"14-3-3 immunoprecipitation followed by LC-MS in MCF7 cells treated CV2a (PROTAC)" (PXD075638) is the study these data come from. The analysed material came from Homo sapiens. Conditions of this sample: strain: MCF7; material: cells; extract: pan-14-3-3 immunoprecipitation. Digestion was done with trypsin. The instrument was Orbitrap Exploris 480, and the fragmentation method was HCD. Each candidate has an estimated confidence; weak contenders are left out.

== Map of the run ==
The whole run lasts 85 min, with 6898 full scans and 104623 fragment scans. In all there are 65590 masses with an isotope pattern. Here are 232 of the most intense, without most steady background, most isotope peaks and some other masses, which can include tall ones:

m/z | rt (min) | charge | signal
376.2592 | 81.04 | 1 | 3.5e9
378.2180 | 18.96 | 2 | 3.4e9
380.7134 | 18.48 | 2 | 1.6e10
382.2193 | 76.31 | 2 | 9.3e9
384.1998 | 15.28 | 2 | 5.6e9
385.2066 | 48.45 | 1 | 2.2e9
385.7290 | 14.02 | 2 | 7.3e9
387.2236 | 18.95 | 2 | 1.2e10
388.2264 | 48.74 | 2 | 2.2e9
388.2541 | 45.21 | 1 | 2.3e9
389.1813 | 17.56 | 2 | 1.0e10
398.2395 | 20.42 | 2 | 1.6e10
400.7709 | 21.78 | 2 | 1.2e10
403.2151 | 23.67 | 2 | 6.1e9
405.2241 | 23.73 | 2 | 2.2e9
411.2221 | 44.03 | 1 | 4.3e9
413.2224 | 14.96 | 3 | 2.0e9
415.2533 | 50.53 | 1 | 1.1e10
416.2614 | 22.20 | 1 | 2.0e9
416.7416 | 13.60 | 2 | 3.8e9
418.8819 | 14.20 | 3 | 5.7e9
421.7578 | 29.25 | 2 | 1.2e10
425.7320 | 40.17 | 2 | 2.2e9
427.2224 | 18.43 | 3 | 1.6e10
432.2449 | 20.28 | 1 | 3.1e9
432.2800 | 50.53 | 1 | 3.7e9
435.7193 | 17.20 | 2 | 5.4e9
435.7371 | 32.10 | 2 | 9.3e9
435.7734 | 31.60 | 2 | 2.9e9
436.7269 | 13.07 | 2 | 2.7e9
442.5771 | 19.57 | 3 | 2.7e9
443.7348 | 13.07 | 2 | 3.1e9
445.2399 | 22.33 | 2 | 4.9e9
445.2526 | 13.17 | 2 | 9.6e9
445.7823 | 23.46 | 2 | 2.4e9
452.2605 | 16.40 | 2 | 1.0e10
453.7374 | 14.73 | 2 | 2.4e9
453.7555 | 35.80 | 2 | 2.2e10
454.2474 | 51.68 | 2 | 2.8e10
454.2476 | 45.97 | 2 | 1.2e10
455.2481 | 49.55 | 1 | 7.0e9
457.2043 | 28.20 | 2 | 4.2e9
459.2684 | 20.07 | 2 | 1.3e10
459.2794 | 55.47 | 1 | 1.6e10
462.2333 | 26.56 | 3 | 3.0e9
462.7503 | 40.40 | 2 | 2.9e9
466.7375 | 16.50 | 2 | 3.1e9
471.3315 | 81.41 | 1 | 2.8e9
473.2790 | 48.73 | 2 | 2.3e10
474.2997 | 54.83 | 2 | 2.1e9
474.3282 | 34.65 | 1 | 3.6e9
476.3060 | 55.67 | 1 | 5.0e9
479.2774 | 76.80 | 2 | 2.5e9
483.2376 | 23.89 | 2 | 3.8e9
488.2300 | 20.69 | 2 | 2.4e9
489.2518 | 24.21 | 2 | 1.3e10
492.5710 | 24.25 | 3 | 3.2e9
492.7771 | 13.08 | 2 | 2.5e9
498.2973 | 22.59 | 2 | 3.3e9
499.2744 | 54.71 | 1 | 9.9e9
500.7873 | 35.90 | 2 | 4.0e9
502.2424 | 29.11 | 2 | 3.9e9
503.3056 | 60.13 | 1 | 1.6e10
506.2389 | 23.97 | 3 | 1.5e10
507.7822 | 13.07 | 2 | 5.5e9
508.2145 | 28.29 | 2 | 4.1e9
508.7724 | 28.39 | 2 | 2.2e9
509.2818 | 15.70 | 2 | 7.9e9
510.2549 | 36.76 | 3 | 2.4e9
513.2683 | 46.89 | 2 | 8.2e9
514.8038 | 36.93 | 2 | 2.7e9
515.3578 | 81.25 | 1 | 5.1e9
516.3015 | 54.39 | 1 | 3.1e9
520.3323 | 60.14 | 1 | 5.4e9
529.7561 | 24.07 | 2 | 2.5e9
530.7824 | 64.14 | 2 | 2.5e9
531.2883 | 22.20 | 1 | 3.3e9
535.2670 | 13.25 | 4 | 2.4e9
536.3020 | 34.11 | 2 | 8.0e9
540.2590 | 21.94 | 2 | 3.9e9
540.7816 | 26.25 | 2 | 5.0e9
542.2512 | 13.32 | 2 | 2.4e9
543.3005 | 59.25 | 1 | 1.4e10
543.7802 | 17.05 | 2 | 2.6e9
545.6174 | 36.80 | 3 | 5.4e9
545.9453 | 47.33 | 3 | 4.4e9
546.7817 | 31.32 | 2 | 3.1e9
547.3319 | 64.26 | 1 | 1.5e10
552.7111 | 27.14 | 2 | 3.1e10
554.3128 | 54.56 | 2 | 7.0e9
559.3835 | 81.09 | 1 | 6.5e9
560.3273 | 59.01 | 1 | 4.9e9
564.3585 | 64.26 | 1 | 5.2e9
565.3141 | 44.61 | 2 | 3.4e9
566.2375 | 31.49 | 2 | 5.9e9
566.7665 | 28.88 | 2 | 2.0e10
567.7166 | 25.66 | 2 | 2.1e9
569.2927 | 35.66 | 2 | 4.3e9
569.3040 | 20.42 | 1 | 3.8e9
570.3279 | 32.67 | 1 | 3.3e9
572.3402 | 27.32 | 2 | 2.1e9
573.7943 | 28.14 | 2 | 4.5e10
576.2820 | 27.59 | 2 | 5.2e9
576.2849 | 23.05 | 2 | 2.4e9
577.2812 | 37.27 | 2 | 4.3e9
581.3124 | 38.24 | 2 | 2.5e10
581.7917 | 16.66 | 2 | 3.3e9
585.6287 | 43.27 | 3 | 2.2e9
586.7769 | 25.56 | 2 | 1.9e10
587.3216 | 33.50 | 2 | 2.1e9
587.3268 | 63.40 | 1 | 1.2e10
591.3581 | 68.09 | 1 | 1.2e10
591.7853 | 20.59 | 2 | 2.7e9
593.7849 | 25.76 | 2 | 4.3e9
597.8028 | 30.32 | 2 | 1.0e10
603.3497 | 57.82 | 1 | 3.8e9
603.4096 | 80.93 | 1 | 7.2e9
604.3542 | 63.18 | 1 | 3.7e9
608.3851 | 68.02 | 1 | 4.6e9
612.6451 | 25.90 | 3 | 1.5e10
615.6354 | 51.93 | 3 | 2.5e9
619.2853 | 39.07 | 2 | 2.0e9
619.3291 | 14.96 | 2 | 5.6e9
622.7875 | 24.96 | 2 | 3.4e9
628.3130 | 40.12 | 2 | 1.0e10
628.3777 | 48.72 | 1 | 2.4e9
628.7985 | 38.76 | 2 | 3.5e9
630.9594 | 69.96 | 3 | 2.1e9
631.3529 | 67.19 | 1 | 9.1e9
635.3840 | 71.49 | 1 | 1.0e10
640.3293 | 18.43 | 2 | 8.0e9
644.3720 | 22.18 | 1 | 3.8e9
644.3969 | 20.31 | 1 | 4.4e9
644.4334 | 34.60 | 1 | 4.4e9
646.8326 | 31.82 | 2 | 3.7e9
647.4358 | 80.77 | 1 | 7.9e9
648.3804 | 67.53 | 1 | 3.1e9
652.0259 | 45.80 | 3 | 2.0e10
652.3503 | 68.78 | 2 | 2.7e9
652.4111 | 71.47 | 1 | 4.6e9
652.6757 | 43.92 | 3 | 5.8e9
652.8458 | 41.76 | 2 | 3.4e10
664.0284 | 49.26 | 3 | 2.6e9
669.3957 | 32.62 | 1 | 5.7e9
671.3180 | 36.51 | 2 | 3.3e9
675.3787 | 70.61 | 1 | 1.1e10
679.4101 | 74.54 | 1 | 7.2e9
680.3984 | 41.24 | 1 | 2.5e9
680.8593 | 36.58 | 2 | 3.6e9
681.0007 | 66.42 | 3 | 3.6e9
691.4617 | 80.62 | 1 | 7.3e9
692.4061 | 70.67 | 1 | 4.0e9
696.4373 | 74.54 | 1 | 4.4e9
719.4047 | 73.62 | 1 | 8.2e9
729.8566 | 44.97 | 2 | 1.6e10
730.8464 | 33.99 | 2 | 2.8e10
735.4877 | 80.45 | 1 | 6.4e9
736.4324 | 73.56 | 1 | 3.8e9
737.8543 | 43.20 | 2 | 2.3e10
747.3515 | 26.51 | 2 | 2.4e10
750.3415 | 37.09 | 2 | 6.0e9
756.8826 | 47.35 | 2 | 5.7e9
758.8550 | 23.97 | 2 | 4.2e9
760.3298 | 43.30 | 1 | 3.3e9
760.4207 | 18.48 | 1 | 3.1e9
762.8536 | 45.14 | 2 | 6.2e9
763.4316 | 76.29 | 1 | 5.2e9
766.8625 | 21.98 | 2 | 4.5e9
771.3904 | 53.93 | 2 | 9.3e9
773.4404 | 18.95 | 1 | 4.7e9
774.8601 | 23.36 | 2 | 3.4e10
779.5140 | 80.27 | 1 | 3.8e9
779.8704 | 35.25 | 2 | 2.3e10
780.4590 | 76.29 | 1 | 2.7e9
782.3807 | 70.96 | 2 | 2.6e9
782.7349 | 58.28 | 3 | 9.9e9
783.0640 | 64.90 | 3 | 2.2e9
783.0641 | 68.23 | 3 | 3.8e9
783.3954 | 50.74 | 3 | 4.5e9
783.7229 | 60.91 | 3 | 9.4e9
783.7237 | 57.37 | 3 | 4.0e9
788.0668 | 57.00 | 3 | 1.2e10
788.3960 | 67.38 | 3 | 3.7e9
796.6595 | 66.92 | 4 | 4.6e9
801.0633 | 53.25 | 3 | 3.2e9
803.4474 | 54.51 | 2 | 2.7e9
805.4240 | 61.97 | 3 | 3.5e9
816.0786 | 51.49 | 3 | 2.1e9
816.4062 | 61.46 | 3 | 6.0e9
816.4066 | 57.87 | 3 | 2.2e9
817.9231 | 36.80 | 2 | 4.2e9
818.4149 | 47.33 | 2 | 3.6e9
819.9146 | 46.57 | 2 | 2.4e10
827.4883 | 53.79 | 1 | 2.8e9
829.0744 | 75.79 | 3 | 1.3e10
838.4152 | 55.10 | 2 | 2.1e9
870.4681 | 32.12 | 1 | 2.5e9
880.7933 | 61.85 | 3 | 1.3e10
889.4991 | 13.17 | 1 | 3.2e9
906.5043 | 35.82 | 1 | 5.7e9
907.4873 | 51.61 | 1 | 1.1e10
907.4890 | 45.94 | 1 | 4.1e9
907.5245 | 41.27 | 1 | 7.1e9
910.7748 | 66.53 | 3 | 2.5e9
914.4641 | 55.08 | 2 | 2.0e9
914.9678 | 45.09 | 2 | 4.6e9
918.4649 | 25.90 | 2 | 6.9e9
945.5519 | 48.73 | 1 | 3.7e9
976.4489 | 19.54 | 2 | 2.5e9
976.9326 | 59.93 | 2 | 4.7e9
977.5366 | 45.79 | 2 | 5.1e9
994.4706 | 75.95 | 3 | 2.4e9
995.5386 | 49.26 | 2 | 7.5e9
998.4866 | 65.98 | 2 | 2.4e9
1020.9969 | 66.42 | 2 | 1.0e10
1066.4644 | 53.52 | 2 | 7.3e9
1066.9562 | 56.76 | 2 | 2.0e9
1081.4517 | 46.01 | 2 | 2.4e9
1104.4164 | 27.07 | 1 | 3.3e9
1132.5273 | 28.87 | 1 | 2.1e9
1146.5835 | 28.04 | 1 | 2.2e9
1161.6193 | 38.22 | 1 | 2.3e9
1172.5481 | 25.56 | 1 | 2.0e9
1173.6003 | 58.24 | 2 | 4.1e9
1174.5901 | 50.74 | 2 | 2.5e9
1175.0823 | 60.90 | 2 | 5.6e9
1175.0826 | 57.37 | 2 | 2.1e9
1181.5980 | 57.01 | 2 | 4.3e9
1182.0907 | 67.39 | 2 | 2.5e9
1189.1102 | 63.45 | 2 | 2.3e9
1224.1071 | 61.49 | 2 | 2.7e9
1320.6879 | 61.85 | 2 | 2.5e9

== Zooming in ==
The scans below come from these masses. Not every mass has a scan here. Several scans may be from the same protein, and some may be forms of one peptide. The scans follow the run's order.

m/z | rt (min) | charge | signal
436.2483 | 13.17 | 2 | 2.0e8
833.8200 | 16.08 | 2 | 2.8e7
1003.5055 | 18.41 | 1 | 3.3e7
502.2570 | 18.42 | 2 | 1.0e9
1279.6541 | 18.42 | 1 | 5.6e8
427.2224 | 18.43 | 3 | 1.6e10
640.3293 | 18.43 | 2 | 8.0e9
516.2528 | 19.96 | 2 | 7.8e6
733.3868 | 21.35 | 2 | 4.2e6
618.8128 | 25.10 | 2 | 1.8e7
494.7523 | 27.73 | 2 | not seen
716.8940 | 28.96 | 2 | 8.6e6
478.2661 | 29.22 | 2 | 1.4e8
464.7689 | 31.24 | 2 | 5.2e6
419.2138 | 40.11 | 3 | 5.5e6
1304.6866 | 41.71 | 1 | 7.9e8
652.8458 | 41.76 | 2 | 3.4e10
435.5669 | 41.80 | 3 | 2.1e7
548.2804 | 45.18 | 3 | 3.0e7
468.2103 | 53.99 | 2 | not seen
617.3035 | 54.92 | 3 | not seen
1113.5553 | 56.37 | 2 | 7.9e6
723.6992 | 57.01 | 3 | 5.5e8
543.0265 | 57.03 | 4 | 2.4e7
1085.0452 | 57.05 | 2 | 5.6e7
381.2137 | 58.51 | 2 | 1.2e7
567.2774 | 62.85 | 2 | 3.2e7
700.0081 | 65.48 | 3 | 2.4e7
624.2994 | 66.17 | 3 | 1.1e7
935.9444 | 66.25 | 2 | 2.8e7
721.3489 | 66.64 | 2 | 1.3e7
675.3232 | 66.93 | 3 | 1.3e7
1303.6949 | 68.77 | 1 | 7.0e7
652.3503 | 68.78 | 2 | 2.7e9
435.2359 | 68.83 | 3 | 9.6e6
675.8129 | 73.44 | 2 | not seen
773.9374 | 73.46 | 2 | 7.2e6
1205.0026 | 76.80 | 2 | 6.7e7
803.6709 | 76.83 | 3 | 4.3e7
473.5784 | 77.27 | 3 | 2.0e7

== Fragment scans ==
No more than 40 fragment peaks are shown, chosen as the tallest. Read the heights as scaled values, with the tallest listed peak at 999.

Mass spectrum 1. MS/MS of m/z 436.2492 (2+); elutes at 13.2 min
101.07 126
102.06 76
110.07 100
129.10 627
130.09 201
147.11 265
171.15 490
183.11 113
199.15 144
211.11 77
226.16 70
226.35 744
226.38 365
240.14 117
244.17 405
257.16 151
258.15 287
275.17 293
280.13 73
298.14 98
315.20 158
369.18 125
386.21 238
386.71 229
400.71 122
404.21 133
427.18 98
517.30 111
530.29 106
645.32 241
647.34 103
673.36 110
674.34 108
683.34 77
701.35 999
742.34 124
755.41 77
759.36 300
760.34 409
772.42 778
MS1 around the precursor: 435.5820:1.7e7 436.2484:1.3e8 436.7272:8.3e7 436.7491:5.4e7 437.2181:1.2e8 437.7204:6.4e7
ID: VVSS[-18.0106]IEQK
Confidence: 0.45
Next best: VVS[-18.0106]SIEQK [0.45]
The fragments leave the site open.
Matched peaks for the first candidate:
* 101.07 = imm Q
* 102.06 = imm E
* 129.10 = y1-H2O
* 130.09 = y1-NH3
* 147.11 = y1
* 171.15 = a2
* 199.15 = b2
* 257.16 = y2-H2O
* 258.15 = y2-NH3
* 275.17 = y2
* 386.21 = y3-H2O
* 386.71 = y7++
* 404.21 = y3
* 517.30 = y4
* 673.36 = y6
* 772.42 = y7

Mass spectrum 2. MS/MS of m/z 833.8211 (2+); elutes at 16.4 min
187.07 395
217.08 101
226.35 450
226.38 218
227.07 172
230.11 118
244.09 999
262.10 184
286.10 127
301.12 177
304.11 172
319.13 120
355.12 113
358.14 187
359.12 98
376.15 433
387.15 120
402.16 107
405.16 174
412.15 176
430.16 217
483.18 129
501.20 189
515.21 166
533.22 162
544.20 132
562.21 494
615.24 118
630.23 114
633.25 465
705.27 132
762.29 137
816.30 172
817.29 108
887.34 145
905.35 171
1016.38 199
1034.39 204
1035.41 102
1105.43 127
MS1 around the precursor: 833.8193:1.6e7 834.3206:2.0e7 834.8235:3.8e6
ID: TSDTQGDEAEAGEGGEN
Confidence: 0.99
Matched peaks:
* 187.07 = internal GE
* 217.08 = internal DT
* 230.11 = internal TQ
* 244.09 = y2-H2O
* 262.10 = y2
* 286.10 = b3-H2O
* 301.12 = y3-H2O
* 304.11 = b3
* 319.13 = y3
* 358.14 = y4-H2O
* 359.12 = y4-NH3
* 376.15 = y4
* 387.15 = b4-H2O
* 402.16 = internal DTQG
* 405.16 = b4
* 430.16 = internal QGDE
* 515.21 = b5-H2O
* 533.22 = b5
* 544.20 = y6-H2O
* 562.21 = y6
* 615.24 = y7-H2O
* 633.25 = y7
* 705.27 = b7
* 762.29 = y8
* 816.30 = b8-H2O
* 817.29 = b8-NH3
* 887.34 = b9-H2O
* 905.35 = b9
* 1016.38 = b10-H2O
* 1034.39 = b10
* 1105.43 = b11

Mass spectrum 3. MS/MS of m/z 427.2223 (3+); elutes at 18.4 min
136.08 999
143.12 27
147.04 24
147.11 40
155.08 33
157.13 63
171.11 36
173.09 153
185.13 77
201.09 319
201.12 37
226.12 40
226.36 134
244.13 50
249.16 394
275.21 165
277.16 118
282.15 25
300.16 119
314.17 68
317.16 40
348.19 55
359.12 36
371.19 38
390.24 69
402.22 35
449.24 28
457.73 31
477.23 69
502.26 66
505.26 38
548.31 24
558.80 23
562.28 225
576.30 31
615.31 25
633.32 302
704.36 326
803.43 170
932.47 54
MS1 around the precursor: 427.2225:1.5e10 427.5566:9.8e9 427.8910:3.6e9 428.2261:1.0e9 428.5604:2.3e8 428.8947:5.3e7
ID: YLAEVAAGDDKK
Confidence: 0.99
Matched peaks:
* 136.08 = imm Y
* 143.12 = internal VA-CO
* 147.11 = y1
* 157.13 = internal LA-CO
* 171.11 = internal VA
* 173.09 = internal AE-CO
* 185.13 = internal LA
* 201.09 = internal AE
* 244.13 = y4-H2O++
* 249.16 = a2
* 275.21 = y2
* 277.16 = b2
* 282.15 = internal AEV-H2O
* 300.16 = internal AEV
* 314.17 = internal LAE
* 317.16 = y6++
* 348.19 = b3
* 371.19 = internal AEVA
* 390.24 = y3
* 402.22 = y8++
* 449.24 = a4
* 457.73 = y9-H2O++
* 477.23 = b4
* 502.26 = y10++
* 505.26 = y4
* 548.31 = a5
* 558.80 = y11++
* 562.28 = y5
* 576.30 = b5
* 615.31 = y6-H2O
* 633.32 = y6
* 704.36 = y7
* 803.43 = y8
* 932.47 = y9

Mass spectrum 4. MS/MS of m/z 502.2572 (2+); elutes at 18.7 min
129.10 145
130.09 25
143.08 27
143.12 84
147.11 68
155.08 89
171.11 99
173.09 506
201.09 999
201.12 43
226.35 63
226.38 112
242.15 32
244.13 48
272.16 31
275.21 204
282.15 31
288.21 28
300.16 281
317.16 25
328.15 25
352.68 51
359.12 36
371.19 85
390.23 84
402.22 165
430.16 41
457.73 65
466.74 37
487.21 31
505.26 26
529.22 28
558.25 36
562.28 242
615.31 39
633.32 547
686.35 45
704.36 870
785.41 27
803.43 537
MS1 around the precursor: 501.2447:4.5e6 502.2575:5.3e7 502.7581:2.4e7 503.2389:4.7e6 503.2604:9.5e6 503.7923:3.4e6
Relative to scan 3, the neutral mass is about 276.15 Da lighter. The two peak together, so the shorter may have broken off the longer in the ion source. The peaks in common include that scan's y3, y4, y5, y6, y6++, y7, y8 and y8++. Shifted by that mass: scan 3's b4 to 201.09 (b2 here), b5 to 300.16 (b3 here).
ID: AEVAAGDDKK
Confidence: 0.99
Matched peaks:
* 129.10 = y1-H2O
* 130.09 = y1-NH3
* 143.08 = internal AA
* 143.12 = internal VA-CO
* 147.11 = y1
* 171.11 = internal VA
* 173.09 = a2
* 201.09 = b2
* 242.15 = internal VAA
* 244.13 = internal DK
* 272.16 = a3
* 275.21 = y2
* 282.15 = b3-H2O
* 300.16 = b3
* 317.16 = y6++
* 352.68 = y7++
* 359.12 = internal AGDD
* 371.19 = b4
* 390.23 = y3
* 402.22 = y8++
* 457.73 = y9-H2O++
* 466.74 = y9++
* 505.26 = y4
* 562.28 = y5
* 615.31 = y6-H2O
* 633.32 = y6
* 686.35 = y7-H2O
* 704.36 = y7
* 785.41 = y8-H2O
* 803.43 = y8

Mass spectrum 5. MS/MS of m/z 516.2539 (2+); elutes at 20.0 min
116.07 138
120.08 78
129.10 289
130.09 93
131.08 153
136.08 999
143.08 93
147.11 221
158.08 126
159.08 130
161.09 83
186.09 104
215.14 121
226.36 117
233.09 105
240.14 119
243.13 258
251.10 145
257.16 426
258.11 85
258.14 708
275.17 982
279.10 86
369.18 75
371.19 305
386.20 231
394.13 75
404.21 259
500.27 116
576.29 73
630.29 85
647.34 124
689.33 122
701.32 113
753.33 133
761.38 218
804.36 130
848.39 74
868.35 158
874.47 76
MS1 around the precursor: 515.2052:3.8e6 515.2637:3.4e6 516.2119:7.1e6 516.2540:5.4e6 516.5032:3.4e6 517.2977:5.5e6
ID: QQLEEEQK
Confidence: 0.90
Matched peaks:
* 129.10 = y1-H2O
* 130.09 = y1-NH3
* 147.11 = y1
* 257.16 = y2-H2O
* 258.14 = y2-NH3
* 275.17 = y2
* 371.19 = internal QLE
* 386.20 = y3-H2O
* 404.21 = y3
* 868.35 = b7-NH3

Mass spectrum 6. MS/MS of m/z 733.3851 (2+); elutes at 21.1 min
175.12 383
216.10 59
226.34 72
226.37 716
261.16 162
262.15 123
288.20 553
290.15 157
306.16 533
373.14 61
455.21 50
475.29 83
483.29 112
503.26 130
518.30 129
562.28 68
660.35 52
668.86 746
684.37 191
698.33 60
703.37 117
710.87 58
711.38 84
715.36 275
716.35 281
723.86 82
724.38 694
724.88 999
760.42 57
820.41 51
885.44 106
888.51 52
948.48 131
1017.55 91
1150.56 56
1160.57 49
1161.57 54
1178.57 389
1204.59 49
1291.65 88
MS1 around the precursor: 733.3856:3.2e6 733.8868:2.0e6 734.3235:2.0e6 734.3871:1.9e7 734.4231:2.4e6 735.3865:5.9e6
ID: EYREKIETELR
Confidence: 0.99
Matched peaks:
* 175.12 = y1
* 288.20 = y2
* 518.30 = y4
* 660.35 = y10-NH3++
* 668.86 = y10++
* 724.38 = precursor-H2O++
* 724.88 = precursor-NH3++
* 760.42 = y6
* 888.51 = y7
* 948.48 = b7
* 1017.55 = y8
* 1160.57 = b9-H2O
* 1161.57 = b9-H2O M+1
* 1178.57 = b9
* 1291.65 = b10

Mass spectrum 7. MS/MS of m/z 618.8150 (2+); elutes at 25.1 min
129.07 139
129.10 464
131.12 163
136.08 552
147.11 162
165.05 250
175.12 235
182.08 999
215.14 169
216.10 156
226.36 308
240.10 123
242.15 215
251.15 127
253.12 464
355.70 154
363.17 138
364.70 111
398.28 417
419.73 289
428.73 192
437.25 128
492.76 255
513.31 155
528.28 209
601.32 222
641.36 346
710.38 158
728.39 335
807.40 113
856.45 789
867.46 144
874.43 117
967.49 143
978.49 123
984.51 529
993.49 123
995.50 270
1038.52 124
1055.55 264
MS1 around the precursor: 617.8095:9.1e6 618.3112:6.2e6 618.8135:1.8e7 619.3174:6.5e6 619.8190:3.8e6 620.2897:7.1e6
ID: KGIVDQSQQAY
Confidence: 0.99
Matched peaks:
* 136.08 = imm Y
* 182.08 = y1
* 216.10 = internal QS
* 253.12 = y2
* 355.70 = b7-H2O++
* 363.17 = y3-H2O
* 364.70 = b7++
* 398.28 = b4
* 419.73 = b8-H2O++
* 428.73 = b8++
* 492.76 = b9++
* 513.31 = b5
* 528.28 = b10++
* 641.36 = b6
* 710.38 = b7-H2O
* 728.39 = b7
* 856.45 = b8
* 967.49 = b9-NH3
* 984.51 = b9
* 1038.52 = b10-NH3
* 1055.55 = b10

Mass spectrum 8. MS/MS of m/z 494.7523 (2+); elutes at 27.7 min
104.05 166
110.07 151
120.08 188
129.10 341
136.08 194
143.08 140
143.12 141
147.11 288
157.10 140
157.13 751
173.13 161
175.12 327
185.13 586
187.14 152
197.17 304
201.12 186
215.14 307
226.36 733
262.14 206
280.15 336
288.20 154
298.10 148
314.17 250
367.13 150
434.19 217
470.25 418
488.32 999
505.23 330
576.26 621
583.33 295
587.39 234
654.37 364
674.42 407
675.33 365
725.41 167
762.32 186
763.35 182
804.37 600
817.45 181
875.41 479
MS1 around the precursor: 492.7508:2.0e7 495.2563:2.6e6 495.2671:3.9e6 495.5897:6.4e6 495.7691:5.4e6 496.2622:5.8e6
ID: LAEVAAGDDK
Confidence: 0.99
Matched peaks:
* 129.10 = y1-H2O
* 147.11 = y1
* 157.13 = a2
* 185.13 = b2
* 262.14 = y2
* 314.17 = b3
* 434.19 = y4
* 505.23 = y5
* 576.26 = y6
* 675.33 = y7
* 804.37 = y8
* 875.41 = y9

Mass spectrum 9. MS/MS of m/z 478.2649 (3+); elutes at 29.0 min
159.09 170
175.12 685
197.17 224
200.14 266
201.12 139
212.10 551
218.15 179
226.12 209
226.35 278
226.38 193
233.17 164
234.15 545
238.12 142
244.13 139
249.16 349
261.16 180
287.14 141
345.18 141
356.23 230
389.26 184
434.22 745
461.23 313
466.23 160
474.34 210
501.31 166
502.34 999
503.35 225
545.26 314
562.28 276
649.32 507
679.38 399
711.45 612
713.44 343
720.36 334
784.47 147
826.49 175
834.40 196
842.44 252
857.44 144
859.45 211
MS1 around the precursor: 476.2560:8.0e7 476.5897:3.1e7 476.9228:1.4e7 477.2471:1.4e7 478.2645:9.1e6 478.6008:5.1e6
ID: KFLIPNASQAESK
Confidence: 0.99
Matched peaks:
* 212.10 = internal PN
* 233.17 = internal FL-CO
* 234.15 = y2
* 261.16 = internal FL
* 287.14 = internal ASQ
* 345.18 = y3-H2O
* 389.26 = b3
* 434.22 = y4
* 466.23 = y9++
* 474.34 = a4
* 502.34 = b4
* 545.26 = y5-NH3
* 562.28 = y5
* 649.32 = y6
* 720.36 = y7
* 784.47 = b7
* 834.40 = y8

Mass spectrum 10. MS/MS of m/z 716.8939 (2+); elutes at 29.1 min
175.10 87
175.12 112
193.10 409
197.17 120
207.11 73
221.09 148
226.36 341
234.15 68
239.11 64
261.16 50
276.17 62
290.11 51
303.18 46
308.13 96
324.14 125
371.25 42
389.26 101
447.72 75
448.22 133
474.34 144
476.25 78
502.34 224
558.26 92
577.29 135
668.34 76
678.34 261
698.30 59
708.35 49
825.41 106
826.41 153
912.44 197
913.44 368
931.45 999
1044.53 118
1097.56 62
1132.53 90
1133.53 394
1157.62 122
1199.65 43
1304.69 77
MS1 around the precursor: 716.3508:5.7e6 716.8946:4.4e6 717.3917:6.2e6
The same neutral mass as scan 9, in a different charge state and at about the same time. Shared peaks include scan 9's b3, b4 and y2.
ID: KFLIPNASQAESK
Confidence: 0.90
Matched peaks:
* 234.15 = y2
* 276.17 = b2
* 371.25 = b3-H2O
* 389.26 = b3
* 474.34 = a4
* 502.34 = b4
* 913.44 = y9-H2O
* 931.45 = y9
* 1044.53 = y10
* 1157.62 = y11
* 1199.65 = b11
* 1304.69 = y12

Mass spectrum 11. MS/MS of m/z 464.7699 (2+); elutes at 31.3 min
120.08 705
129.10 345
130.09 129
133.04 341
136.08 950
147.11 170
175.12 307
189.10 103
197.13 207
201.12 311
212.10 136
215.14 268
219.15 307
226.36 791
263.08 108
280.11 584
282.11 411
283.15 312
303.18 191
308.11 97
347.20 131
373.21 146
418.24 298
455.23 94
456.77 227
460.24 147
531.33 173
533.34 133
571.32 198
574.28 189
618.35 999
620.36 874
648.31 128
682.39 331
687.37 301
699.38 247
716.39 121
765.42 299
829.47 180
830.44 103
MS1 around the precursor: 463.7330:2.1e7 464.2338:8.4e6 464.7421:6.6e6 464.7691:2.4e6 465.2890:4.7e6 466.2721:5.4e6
ID: VFYLKMK
Confidence: 0.95
Matched peaks:
* 120.08 = imm F
* 129.10 = y1-H2O
* 130.09 = y1-NH3
* 136.08 = imm Y
* 147.11 = y1
* 219.15 = a2
* 682.39 = y5
* 829.47 = y6
Looks chimeric with: C[+57.0215]FSLAATR, charge 2, m/z 463.23; its peaks: y1 175.12, b2 308.11, y3 347.20, y4 418.24, y5 531.33, y6 618.35

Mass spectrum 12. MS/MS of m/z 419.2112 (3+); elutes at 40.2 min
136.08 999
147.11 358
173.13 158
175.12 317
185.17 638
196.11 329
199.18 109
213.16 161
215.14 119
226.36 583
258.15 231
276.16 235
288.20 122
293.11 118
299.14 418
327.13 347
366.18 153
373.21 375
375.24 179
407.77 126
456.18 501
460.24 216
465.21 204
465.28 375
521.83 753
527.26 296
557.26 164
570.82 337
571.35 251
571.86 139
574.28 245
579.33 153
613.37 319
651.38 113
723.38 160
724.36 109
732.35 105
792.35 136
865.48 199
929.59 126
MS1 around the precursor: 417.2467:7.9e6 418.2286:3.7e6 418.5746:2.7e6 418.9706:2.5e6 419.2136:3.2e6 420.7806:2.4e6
ID: YYEILNSPEK
Confidence: 0.99
Matched peaks:
* 136.08 = imm Y
* 147.11 = y1
* 258.15 = y2-H2O
* 276.16 = y2
* 299.14 = a2
* 327.13 = b2
* 373.21 = y3
* 456.18 = b3
* 460.24 = y4
* 557.26 = y5-NH3
* 574.28 = y5

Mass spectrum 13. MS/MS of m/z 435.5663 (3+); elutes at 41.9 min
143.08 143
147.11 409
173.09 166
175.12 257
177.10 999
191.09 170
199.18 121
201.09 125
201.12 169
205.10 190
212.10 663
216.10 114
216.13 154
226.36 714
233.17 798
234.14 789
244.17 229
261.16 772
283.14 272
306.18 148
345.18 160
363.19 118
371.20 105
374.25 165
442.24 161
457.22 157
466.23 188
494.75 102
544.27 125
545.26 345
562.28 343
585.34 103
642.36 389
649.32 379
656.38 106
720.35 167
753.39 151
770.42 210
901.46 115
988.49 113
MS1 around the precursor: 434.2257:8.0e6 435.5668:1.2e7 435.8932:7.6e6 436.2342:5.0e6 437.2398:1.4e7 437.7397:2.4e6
Relative to scan 9, the neutral mass is about 128.10 Da lighter. Shared peaks include that scan's y2, y5, y6, y7 and y9++. Moved by the same mass: that scan's b3 to 261.16 (b2 here), b4 to 374.25 (b3 here), b7 to 656.38 (b6 here).
ID: FLIPNASQAESK
Confidence: 0.99
Matched peaks:
* 147.11 = y1
* 173.09 = y3-H2O++
* 201.09 = internal AE
* 212.10 = internal PN
* 216.10 = internal SQ
* 216.13 = y2-H2O
* 233.17 = a2
* 234.14 = y2
* 261.16 = b2
* 283.14 = internal PNA
* 345.18 = y3-H2O
* 363.19 = y3
* 374.25 = b3
* 457.22 = y9-H2O++
* 466.23 = y9++
* 544.27 = y5-H2O
* 545.26 = y5-NH3
* 562.28 = y5
* 585.34 = b5
* 649.32 = y6
* 656.38 = b6
* 720.35 = y7
Looks chimeric with: GFLSMQSLASHK, charge 3, m/z 435.89; its peaks: b2 205.10, y3 371.20, y4 442.24, y6 642.36, y7 770.42, y8 901.46, y9 988.49

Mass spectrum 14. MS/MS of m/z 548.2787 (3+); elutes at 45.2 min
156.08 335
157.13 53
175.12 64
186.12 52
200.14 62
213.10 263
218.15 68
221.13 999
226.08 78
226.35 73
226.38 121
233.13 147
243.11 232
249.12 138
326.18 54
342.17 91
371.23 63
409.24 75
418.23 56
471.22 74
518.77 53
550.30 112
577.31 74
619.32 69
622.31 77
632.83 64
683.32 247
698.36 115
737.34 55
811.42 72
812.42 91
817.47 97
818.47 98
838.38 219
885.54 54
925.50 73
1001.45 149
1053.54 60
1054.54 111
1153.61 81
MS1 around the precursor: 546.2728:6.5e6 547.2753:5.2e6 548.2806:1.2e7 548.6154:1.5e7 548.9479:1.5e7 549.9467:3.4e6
ID: TFNQVEIKPEMIGH
Confidence: 0.99
Matched peaks:
* 156.08 = y1
* 213.10 = y2
* 221.13 = a2
* 243.11 = internal NQ
* 249.12 = b2
* 326.18 = y3
* 371.23 = internal EIK
* 471.22 = internal NQVE
* 683.32 = y6
* 811.42 = y7
* 1053.54 = y9

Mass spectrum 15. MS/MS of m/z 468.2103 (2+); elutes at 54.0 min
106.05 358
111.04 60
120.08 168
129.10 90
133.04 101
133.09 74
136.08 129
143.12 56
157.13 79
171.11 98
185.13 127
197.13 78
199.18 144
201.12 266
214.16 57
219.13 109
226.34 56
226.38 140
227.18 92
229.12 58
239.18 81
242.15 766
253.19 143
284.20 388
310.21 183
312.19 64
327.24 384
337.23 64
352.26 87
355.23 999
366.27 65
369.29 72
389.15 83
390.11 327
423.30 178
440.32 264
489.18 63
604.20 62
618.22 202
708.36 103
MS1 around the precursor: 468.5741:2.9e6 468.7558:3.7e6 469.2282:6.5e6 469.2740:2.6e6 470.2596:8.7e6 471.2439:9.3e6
ID: DIC[+57.0215]NDVLS
Confidence: 0.80
Matched peaks:
* 106.05 = y1
* 133.04 = imm C(cam)
* 201.12 = a2
* 219.13 = y2
* 229.12 = b2
* 389.15 = b3
* 618.22 = b5

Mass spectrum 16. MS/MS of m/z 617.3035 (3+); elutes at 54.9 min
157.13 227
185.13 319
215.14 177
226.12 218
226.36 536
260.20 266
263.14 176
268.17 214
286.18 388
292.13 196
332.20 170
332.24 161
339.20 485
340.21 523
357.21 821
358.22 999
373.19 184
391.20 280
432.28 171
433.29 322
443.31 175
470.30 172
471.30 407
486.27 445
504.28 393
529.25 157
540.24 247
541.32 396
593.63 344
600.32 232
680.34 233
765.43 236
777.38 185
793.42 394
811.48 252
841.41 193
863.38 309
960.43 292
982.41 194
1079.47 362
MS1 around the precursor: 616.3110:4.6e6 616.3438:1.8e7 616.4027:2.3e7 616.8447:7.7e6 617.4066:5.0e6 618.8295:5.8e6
ID: unassigned

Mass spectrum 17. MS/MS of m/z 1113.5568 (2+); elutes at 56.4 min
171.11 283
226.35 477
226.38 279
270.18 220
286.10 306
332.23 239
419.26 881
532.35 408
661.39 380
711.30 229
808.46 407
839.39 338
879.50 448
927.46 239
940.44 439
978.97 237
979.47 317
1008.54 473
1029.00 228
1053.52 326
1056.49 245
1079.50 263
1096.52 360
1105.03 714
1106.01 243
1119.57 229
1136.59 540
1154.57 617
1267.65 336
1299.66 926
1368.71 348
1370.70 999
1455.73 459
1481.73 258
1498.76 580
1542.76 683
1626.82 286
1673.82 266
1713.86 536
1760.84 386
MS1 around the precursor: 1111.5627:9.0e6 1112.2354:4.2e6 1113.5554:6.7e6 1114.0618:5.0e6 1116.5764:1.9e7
ID: GIVDQSQQAYQEAFEISK[+57.0215]K
Confidence: 0.75
Matched peaks:
* 171.11 = b2
* 270.18 = b3
* 332.23 = y2
* 419.26 = y3
* 532.35 = y4
* 661.39 = y5
* 808.46 = y6
* 839.39 = b8-NH3
* 879.50 = y7
* 927.46 = b9
* 978.97 = y16++
* 979.47 = y16++ M+1
* 1008.54 = y8
* 1119.57 = y9-NH3
* 1136.59 = y9
* 1299.66 = y10
* 1370.70 = y11
* 1481.73 = y12-NH3
* 1498.76 = y12
* 1626.82 = y13
* 1713.86 = y14

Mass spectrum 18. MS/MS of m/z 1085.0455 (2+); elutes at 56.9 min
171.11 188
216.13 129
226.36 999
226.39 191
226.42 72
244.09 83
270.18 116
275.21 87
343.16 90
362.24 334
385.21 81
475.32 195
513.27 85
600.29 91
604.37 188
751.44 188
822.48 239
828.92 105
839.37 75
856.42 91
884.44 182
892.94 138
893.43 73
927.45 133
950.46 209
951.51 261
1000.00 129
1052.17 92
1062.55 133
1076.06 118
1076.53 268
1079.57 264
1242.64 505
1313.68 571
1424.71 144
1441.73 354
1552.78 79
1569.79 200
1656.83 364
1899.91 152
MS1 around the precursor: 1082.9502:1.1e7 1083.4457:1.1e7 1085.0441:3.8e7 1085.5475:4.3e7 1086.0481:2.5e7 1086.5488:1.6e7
ID: GIVDQSQQAYQEAFEISKK
Confidence: 0.99
Matched peaks:
* 171.11 = b2
* 216.13 = internal SK
* 244.09 = internal DQ
* 270.18 = b3
* 275.21 = y2
* 343.16 = internal VDQ
* 362.24 = y3
* 385.21 = b4
* 475.32 = y4
* 513.27 = b5
* 600.29 = b6
* 604.37 = y5
* 751.44 = y6
* 822.48 = y7
* 828.92 = y14++
* 856.42 = b8
* 884.44 = y15-NH3++
* 892.94 = y15++
* 927.45 = b9
* 950.46 = y16++
* 951.51 = y8
* 1000.00 = y17++
* 1062.55 = y9-NH3
* 1076.53 = precursor-NH3++
* 1079.57 = y9
* 1242.64 = y10
* 1313.68 = y11
* 1424.71 = y12-NH3
* 1441.73 = y12
* 1569.79 = y13
* 1656.83 = y14
* 1899.91 = y16

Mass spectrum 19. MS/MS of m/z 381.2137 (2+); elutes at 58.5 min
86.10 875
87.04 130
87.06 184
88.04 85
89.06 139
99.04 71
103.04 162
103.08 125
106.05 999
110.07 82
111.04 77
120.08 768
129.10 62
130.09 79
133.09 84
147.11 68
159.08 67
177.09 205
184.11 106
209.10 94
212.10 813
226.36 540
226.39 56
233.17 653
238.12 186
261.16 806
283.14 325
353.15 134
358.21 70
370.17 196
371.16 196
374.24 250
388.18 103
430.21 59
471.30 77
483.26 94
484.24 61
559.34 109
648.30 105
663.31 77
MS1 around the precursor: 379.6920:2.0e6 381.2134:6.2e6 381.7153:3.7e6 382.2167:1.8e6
Relative to scan 13, this peptide measures about 543.26 Da lighter. Recurring here: that scan's b2 and b3. Shifted by that mass: that scan's y6 to 106.05 (y1 here), y7 to 177.09 (y2 here).
ID: FLIPNAS
Confidence: 0.98
Matched peaks:
* 86.10 = imm L/I
* 87.06 = imm N
* 88.04 = y1-H2O
* 106.05 = y1
* 120.08 = imm F
* 159.08 = y2-H2O
* 177.09 = y2
* 184.11 = internal PN-CO
* 212.10 = internal PN
* 233.17 = a2
* 261.16 = b2
* 283.14 = internal PNA
* 370.17 = y4-H2O
* 371.16 = y4-NH3
* 374.24 = b3
* 388.18 = y4
* 471.30 = b4
* 483.26 = y5-H2O
* 484.24 = y5-NH3

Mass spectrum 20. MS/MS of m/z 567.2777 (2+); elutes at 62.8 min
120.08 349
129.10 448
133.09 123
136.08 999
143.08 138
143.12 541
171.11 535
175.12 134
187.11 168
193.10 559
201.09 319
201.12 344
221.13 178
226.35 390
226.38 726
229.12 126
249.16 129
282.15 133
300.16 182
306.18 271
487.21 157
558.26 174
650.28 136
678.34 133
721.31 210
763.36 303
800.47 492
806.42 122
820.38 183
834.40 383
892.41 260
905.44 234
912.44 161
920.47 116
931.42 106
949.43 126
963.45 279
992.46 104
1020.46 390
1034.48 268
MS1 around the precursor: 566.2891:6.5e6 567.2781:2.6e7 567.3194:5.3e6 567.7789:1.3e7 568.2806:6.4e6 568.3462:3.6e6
ID: no reliable match

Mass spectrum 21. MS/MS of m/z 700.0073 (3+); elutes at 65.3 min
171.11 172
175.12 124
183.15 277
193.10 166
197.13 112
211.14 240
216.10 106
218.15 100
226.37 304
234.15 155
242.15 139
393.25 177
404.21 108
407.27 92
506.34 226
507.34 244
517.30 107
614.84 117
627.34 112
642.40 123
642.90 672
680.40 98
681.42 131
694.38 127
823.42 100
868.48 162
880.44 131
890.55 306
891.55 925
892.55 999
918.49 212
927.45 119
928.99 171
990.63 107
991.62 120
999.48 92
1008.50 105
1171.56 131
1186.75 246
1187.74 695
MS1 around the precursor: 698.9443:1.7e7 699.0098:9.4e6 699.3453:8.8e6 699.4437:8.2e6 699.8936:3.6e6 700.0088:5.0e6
ID: GIVDQSQQAYQE[+57.0215]AFEISK
Confidence: 0.40
Matched peaks:
* 171.11 = b2
* 234.15 = y2
* 694.38 = y6
* 880.44 = y7
* 927.45 = b9
* 1008.50 = y8
* 1171.56 = y9

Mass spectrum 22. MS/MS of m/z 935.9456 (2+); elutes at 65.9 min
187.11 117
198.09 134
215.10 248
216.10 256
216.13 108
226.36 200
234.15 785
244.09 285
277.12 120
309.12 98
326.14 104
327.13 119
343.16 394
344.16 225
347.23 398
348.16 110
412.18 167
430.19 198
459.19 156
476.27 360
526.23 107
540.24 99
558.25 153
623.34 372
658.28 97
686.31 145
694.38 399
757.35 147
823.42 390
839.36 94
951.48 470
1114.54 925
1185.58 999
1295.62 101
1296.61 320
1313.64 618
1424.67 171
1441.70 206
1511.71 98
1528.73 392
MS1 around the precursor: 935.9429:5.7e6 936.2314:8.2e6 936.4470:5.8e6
ID: VDQSQQAYQEAFEISK
Confidence: 0.99
Matched peaks:
* 187.11 = a2
* 198.09 = internal QS-H2O
* 215.10 = b2
* 216.10 = internal QS
* 216.13 = y2-H2O
* 234.15 = y2
* 244.09 = internal DQ
* 277.12 = internal FE
* 326.14 = internal QSQ-H2O
* 343.16 = b3
* 344.16 = internal QSQ
* 347.23 = y3
* 348.16 = internal EAF
* 412.18 = b4-H2O
* 430.19 = b4
* 459.19 = internal DQSQ
* 476.27 = y4
* 540.24 = b5-H2O
* 558.25 = b5
* 623.34 = y5
* 686.31 = b6
* 694.38 = y6
* 757.35 = b7
* 823.42 = y7
* 951.48 = y8
* 1114.54 = y9
* 1185.58 = y10
* 1295.62 = y11-H2O
* 1296.61 = y11-NH3
* 1313.64 = y11
* 1424.67 = y12-NH3
* 1441.70 = y12
* 1511.71 = y13-NH3
* 1528.73 = y13

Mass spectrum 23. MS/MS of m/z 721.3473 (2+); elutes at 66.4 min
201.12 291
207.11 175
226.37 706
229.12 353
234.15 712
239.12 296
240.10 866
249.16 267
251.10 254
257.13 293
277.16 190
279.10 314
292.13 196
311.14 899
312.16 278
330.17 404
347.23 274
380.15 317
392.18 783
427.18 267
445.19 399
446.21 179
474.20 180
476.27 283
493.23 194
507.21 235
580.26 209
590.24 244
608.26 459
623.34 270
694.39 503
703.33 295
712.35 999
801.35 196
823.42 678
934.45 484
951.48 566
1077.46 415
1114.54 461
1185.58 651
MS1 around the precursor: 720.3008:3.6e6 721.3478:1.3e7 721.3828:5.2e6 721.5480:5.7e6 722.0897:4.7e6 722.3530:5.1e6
Against scan 22, the neutral mass is about 429.20 Da lighter. Recurring here: scan 22's y3, y4, y5, y6, y7, y8, y9 and y10.
ID: QQAYQEAFEISK
Confidence: 0.90
Matched peaks:
* 201.12 = internal IS
* 234.15 = y2
* 239.12 = b2-H2O
* 240.10 = b2-NH3
* 257.13 = b2
* 292.13 = internal YQ
* 311.14 = b3-NH3
* 312.16 = internal EIS-H2O
* 330.17 = internal EIS
* 347.23 = y3
* 474.20 = b4-NH3
* 476.27 = y4
* 623.34 = y5
* 694.39 = y6
* 712.35 = precursor-H2O++
* 801.35 = b7-H2O
* 823.42 = y7
* 934.45 = y8-NH3
* 951.48 = y8
* 1077.46 = b9-H2O
* 1114.54 = y9
* 1185.58 = y10

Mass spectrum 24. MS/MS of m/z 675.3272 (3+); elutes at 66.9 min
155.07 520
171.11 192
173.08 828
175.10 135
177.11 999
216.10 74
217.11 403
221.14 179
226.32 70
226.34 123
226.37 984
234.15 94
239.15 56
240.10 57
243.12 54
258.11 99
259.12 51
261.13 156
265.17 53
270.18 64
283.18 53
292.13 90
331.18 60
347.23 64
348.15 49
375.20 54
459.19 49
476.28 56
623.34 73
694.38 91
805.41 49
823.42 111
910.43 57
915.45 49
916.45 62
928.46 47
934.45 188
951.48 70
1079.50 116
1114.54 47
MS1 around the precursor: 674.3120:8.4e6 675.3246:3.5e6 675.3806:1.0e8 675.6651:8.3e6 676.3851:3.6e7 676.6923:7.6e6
ID: none found

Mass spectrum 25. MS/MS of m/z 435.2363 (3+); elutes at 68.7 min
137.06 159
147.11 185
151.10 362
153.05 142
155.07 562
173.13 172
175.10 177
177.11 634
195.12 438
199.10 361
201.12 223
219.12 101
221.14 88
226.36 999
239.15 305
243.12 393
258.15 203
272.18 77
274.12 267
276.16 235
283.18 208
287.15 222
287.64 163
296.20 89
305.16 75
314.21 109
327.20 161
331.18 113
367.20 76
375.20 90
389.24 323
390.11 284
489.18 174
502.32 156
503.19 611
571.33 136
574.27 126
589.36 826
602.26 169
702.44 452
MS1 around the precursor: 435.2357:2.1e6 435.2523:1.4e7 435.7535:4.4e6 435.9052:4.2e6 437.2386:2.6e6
ID: IC[+57.0215]NDVLSLLEK
Confidence: 0.99
Matched peaks:
* 147.11 = y1
* 195.12 = y3++
* 258.15 = y2-H2O
* 274.12 = b2
* 276.16 = y2
* 296.20 = internal LSL-H2O
* 314.21 = internal LSL
* 389.24 = y3
* 390.11 = internal C[+57.0215]ND
* 489.18 = internal C[+57.0215]NDV
* 502.32 = y4
* 503.19 = b4
* 574.27 = a5
* 589.36 = y5
* 602.26 = b5
* 702.44 = y6

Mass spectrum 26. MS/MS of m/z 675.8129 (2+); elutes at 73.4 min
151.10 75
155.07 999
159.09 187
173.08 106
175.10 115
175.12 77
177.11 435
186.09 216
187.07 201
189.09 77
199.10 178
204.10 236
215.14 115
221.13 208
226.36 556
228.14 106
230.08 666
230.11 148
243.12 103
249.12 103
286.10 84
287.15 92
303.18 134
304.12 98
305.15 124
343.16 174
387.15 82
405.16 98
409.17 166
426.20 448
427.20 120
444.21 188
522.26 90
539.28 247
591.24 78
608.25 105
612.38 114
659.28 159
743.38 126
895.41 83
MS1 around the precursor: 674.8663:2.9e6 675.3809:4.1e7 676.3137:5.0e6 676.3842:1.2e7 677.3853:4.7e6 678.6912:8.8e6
ID: DNLTLWTSDTQG
Confidence: 0.99
Matched peaks:
* 159.09 = imm W
* 186.09 = y2-H2O
* 187.07 = y2-NH3
* 204.10 = y2
* 230.08 = b2
* 286.10 = internal TSD-H2O
* 304.12 = internal TSD
* 305.15 = y3
* 343.16 = b3
* 405.16 = internal TSDT
* 426.20 = b4-H2O
* 444.21 = b4
* 539.28 = b5-H2O
* 608.25 = y6
* 743.38 = b6

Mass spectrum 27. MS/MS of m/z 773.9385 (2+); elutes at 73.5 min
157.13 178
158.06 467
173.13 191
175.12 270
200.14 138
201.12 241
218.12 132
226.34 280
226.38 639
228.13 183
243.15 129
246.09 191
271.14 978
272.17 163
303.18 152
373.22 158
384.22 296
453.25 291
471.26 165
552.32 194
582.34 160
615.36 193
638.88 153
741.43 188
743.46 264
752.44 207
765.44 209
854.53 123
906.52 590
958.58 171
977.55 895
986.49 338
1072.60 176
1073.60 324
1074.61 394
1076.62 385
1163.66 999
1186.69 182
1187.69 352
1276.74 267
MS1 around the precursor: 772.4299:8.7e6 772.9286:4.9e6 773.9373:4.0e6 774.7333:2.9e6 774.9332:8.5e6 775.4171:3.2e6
ID: [+43.0058]-NLLSVAYKNVVGAR
Confidence: 0.90
Matched peaks:
* 158.06 = b1
* 173.13 = internal LS-CO
* 175.12 = y1
* 201.12 = internal LS
* 228.13 = internal VGA
* 243.15 = a2
* 271.14 = b2
* 303.18 = y3
* 384.22 = b3
* 453.25 = b4-H2O
* 471.26 = b4
* 552.32 = b5-H2O
* 582.34 = y11++
* 615.36 = y6
* 638.88 = y12++
* 743.46 = y7
* 906.52 = y8
* 977.55 = y9
* 1076.62 = y10
* 1163.66 = y11
* 1276.74 = y12

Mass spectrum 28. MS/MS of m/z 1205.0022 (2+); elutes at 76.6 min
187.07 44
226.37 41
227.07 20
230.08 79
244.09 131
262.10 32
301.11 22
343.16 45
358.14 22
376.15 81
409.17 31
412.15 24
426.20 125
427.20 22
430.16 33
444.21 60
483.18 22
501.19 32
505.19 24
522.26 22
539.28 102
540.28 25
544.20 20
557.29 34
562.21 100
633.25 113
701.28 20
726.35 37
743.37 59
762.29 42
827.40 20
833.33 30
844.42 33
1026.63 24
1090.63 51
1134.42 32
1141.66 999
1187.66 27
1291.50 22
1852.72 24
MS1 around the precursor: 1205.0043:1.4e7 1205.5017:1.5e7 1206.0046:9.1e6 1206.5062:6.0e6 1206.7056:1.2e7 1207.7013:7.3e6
Against scan 2, the neutral mass is about 742.36 Da heavier. The peaks in common include scan 2's y2, y4, y6, y7 and y8.
ID: DNLTLWTSDTQGDEAEAGEGGEN
Confidence: 0.99
Matched peaks:
* 187.07 = internal GE
* 230.08 = b2
* 244.09 = y2-H2O
* 262.10 = y2
* 301.11 = y3-H2O
* 343.16 = b3
* 358.14 = y4-H2O
* 376.15 = y4
* 426.20 = b4-H2O
* 430.16 = internal QGDE
* 444.21 = b4
* 505.19 = y5
* 539.28 = b5-H2O
* 544.20 = y6-H2O
* 557.29 = b5
* 562.21 = y6
* 633.25 = y7
* 726.35 = b6-NH3
* 743.37 = b6
* 762.29 = y8
* 827.40 = b7-NH3
* 833.33 = y9
* 844.42 = b7
* 1134.42 = y12
* 1852.72 = y18

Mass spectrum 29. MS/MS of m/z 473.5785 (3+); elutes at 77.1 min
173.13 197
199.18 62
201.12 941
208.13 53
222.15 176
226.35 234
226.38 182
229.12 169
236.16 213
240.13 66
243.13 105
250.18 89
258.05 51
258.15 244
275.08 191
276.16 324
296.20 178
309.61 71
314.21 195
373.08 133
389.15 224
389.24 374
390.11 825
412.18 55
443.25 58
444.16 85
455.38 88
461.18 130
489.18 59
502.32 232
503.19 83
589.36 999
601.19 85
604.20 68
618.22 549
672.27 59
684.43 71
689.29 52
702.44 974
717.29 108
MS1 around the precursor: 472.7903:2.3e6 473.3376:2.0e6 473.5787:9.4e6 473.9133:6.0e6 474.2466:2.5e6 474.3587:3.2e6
Compared with scan 25, this peptide measures about 115.03 Da heavier. The peaks in common include scan 25's y2, y3, y4, y5 and y6. Shifted by that mass: that scan's b2 to 389.15 (b3 here), b4 to 618.22 (b5 here), b5 to 717.29 (b6 here).
ID: DIC[+57.0215]NDVLSLLEK
Confidence: 0.99
Matched peaks:
* 201.12 = a2
* 229.12 = b2
* 243.13 = internal LE
* 258.15 = y2-H2O
* 275.08 = internal C[+57.0215]N
* 276.16 = y2
* 296.20 = internal LSL-H2O
* 314.21 = internal LSL
* 389.15 = b3
* 389.24 = y3
* 390.11 = internal C[+57.0215]ND
* 443.25 = internal SLLE
* 489.18 = internal C[+57.0215]NDV
* 502.32 = y4
* 503.19 = b4
* 589.36 = y5
* 601.19 = b5-NH3
* 618.22 = b5
* 684.43 = y6-H2O
* 689.29 = a6
* 702.44 = y6
* 717.29 = b6

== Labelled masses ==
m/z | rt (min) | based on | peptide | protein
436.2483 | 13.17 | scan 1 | VVSS[-18.0106]IEQK (site uncertain) | YWHAZ
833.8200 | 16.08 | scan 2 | TSDTQGDEAEAGEGGEN | YWHAZ
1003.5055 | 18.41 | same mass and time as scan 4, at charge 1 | AEVAAGDDKK | YWHAZ
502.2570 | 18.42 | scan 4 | AEVAAGDDKK | YWHAZ
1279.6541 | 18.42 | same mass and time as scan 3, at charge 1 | YLAEVAAGDDKK | YWHAZ
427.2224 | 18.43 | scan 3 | YLAEVAAGDDKK | YWHAZ
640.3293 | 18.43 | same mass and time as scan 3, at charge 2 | YLAEVAAGDDKK | YWHAZ
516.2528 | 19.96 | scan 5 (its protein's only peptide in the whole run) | QQLEEEQK | CERK (rests on one peptide)
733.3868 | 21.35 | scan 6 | EYREKIETELR | YWHAZ
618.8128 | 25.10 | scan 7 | KGIVDQSQQAY | YWHAZ
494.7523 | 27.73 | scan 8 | LAEVAAGDDK | YWHAZ
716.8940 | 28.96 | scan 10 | KFLIPNASQAESK | YWHAZ
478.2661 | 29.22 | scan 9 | KFLIPNASQAESK | YWHAZ
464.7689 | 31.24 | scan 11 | VFYLKMK | YWHAZ (or a close relative)
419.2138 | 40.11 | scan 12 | YYEILNSPEK | YWHAZ (or a close relative)
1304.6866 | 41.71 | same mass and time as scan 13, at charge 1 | FLIPNASQAESK | YWHAZ
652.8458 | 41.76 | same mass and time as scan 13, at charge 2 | FLIPNASQAESK | YWHAZ
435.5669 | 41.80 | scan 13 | FLIPNASQAESK | YWHAZ
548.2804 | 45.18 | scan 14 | TFNQVEIKPEMIGH | RPS15
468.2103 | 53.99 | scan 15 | DIC[+57.0215]NDVLS (uncertain) | YWHAZ, if the peptide is right
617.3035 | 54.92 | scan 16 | unknown | -
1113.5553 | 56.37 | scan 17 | GIVDQSQQAYQEAFEISK[+57.0215]K (uncertain) | YWHAZ, if the peptide is right
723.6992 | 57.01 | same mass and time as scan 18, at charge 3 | GIVDQSQQAYQEAFEISKK | YWHAZ
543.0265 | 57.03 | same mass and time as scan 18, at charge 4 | GIVDQSQQAYQEAFEISKK | YWHAZ
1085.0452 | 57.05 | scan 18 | GIVDQSQQAYQEAFEISKK | YWHAZ
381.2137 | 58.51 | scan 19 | FLIPNAS | YWHAZ
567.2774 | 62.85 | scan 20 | unknown | -
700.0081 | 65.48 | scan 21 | GIVDQSQQAYQE[+57.0215]AFEISK (only a guess) | YWHAZ, if the peptide is right
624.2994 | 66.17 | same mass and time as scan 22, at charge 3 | VDQSQQAYQEAFEISK | YWHAZ
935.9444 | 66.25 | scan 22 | VDQSQQAYQEAFEISK | YWHAZ
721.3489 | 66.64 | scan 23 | QQAYQEAFEISK | YWHAZ (or a close relative)
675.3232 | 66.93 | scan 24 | unknown | -
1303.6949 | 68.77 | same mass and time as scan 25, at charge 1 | IC[+57.0215]NDVLSLLEK | YWHAZ
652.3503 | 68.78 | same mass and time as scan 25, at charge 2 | IC[+57.0215]NDVLSLLEK | YWHAZ
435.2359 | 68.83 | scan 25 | IC[+57.0215]NDVLSLLEK | YWHAZ
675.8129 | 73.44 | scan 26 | DNLTLWTSDTQG | YWHAZ
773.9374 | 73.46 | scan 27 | [+43.0058]-NLLSVAYKNVVGAR | YWHAZ (or a close relative)
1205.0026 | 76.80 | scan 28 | DNLTLWTSDTQGDEAEAGEGGEN | YWHAZ
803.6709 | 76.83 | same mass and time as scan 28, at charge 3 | DNLTLWTSDTQGDEAEAGEGGEN | YWHAZ
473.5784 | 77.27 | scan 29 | DIC[+57.0215]NDVLSLLEK | YWHAZ

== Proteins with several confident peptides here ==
- Scans 1, 2, 3, 4, 6, 7, 8, 9, 10, 11, 12, 13, 18, 19, 22, 23, 25, 26, 27, 28 and 29: 20 peptides of 14-3-3 protein zeta/delta (YWHAZ, P63104). These scans cover residues 42-55, 61-68, 81-122, 128-158, 178-187 and 223-245 of its 245 residues. 4 of the peptides could also come from a close relative. Scans 15, 17 and 21 may belong here too.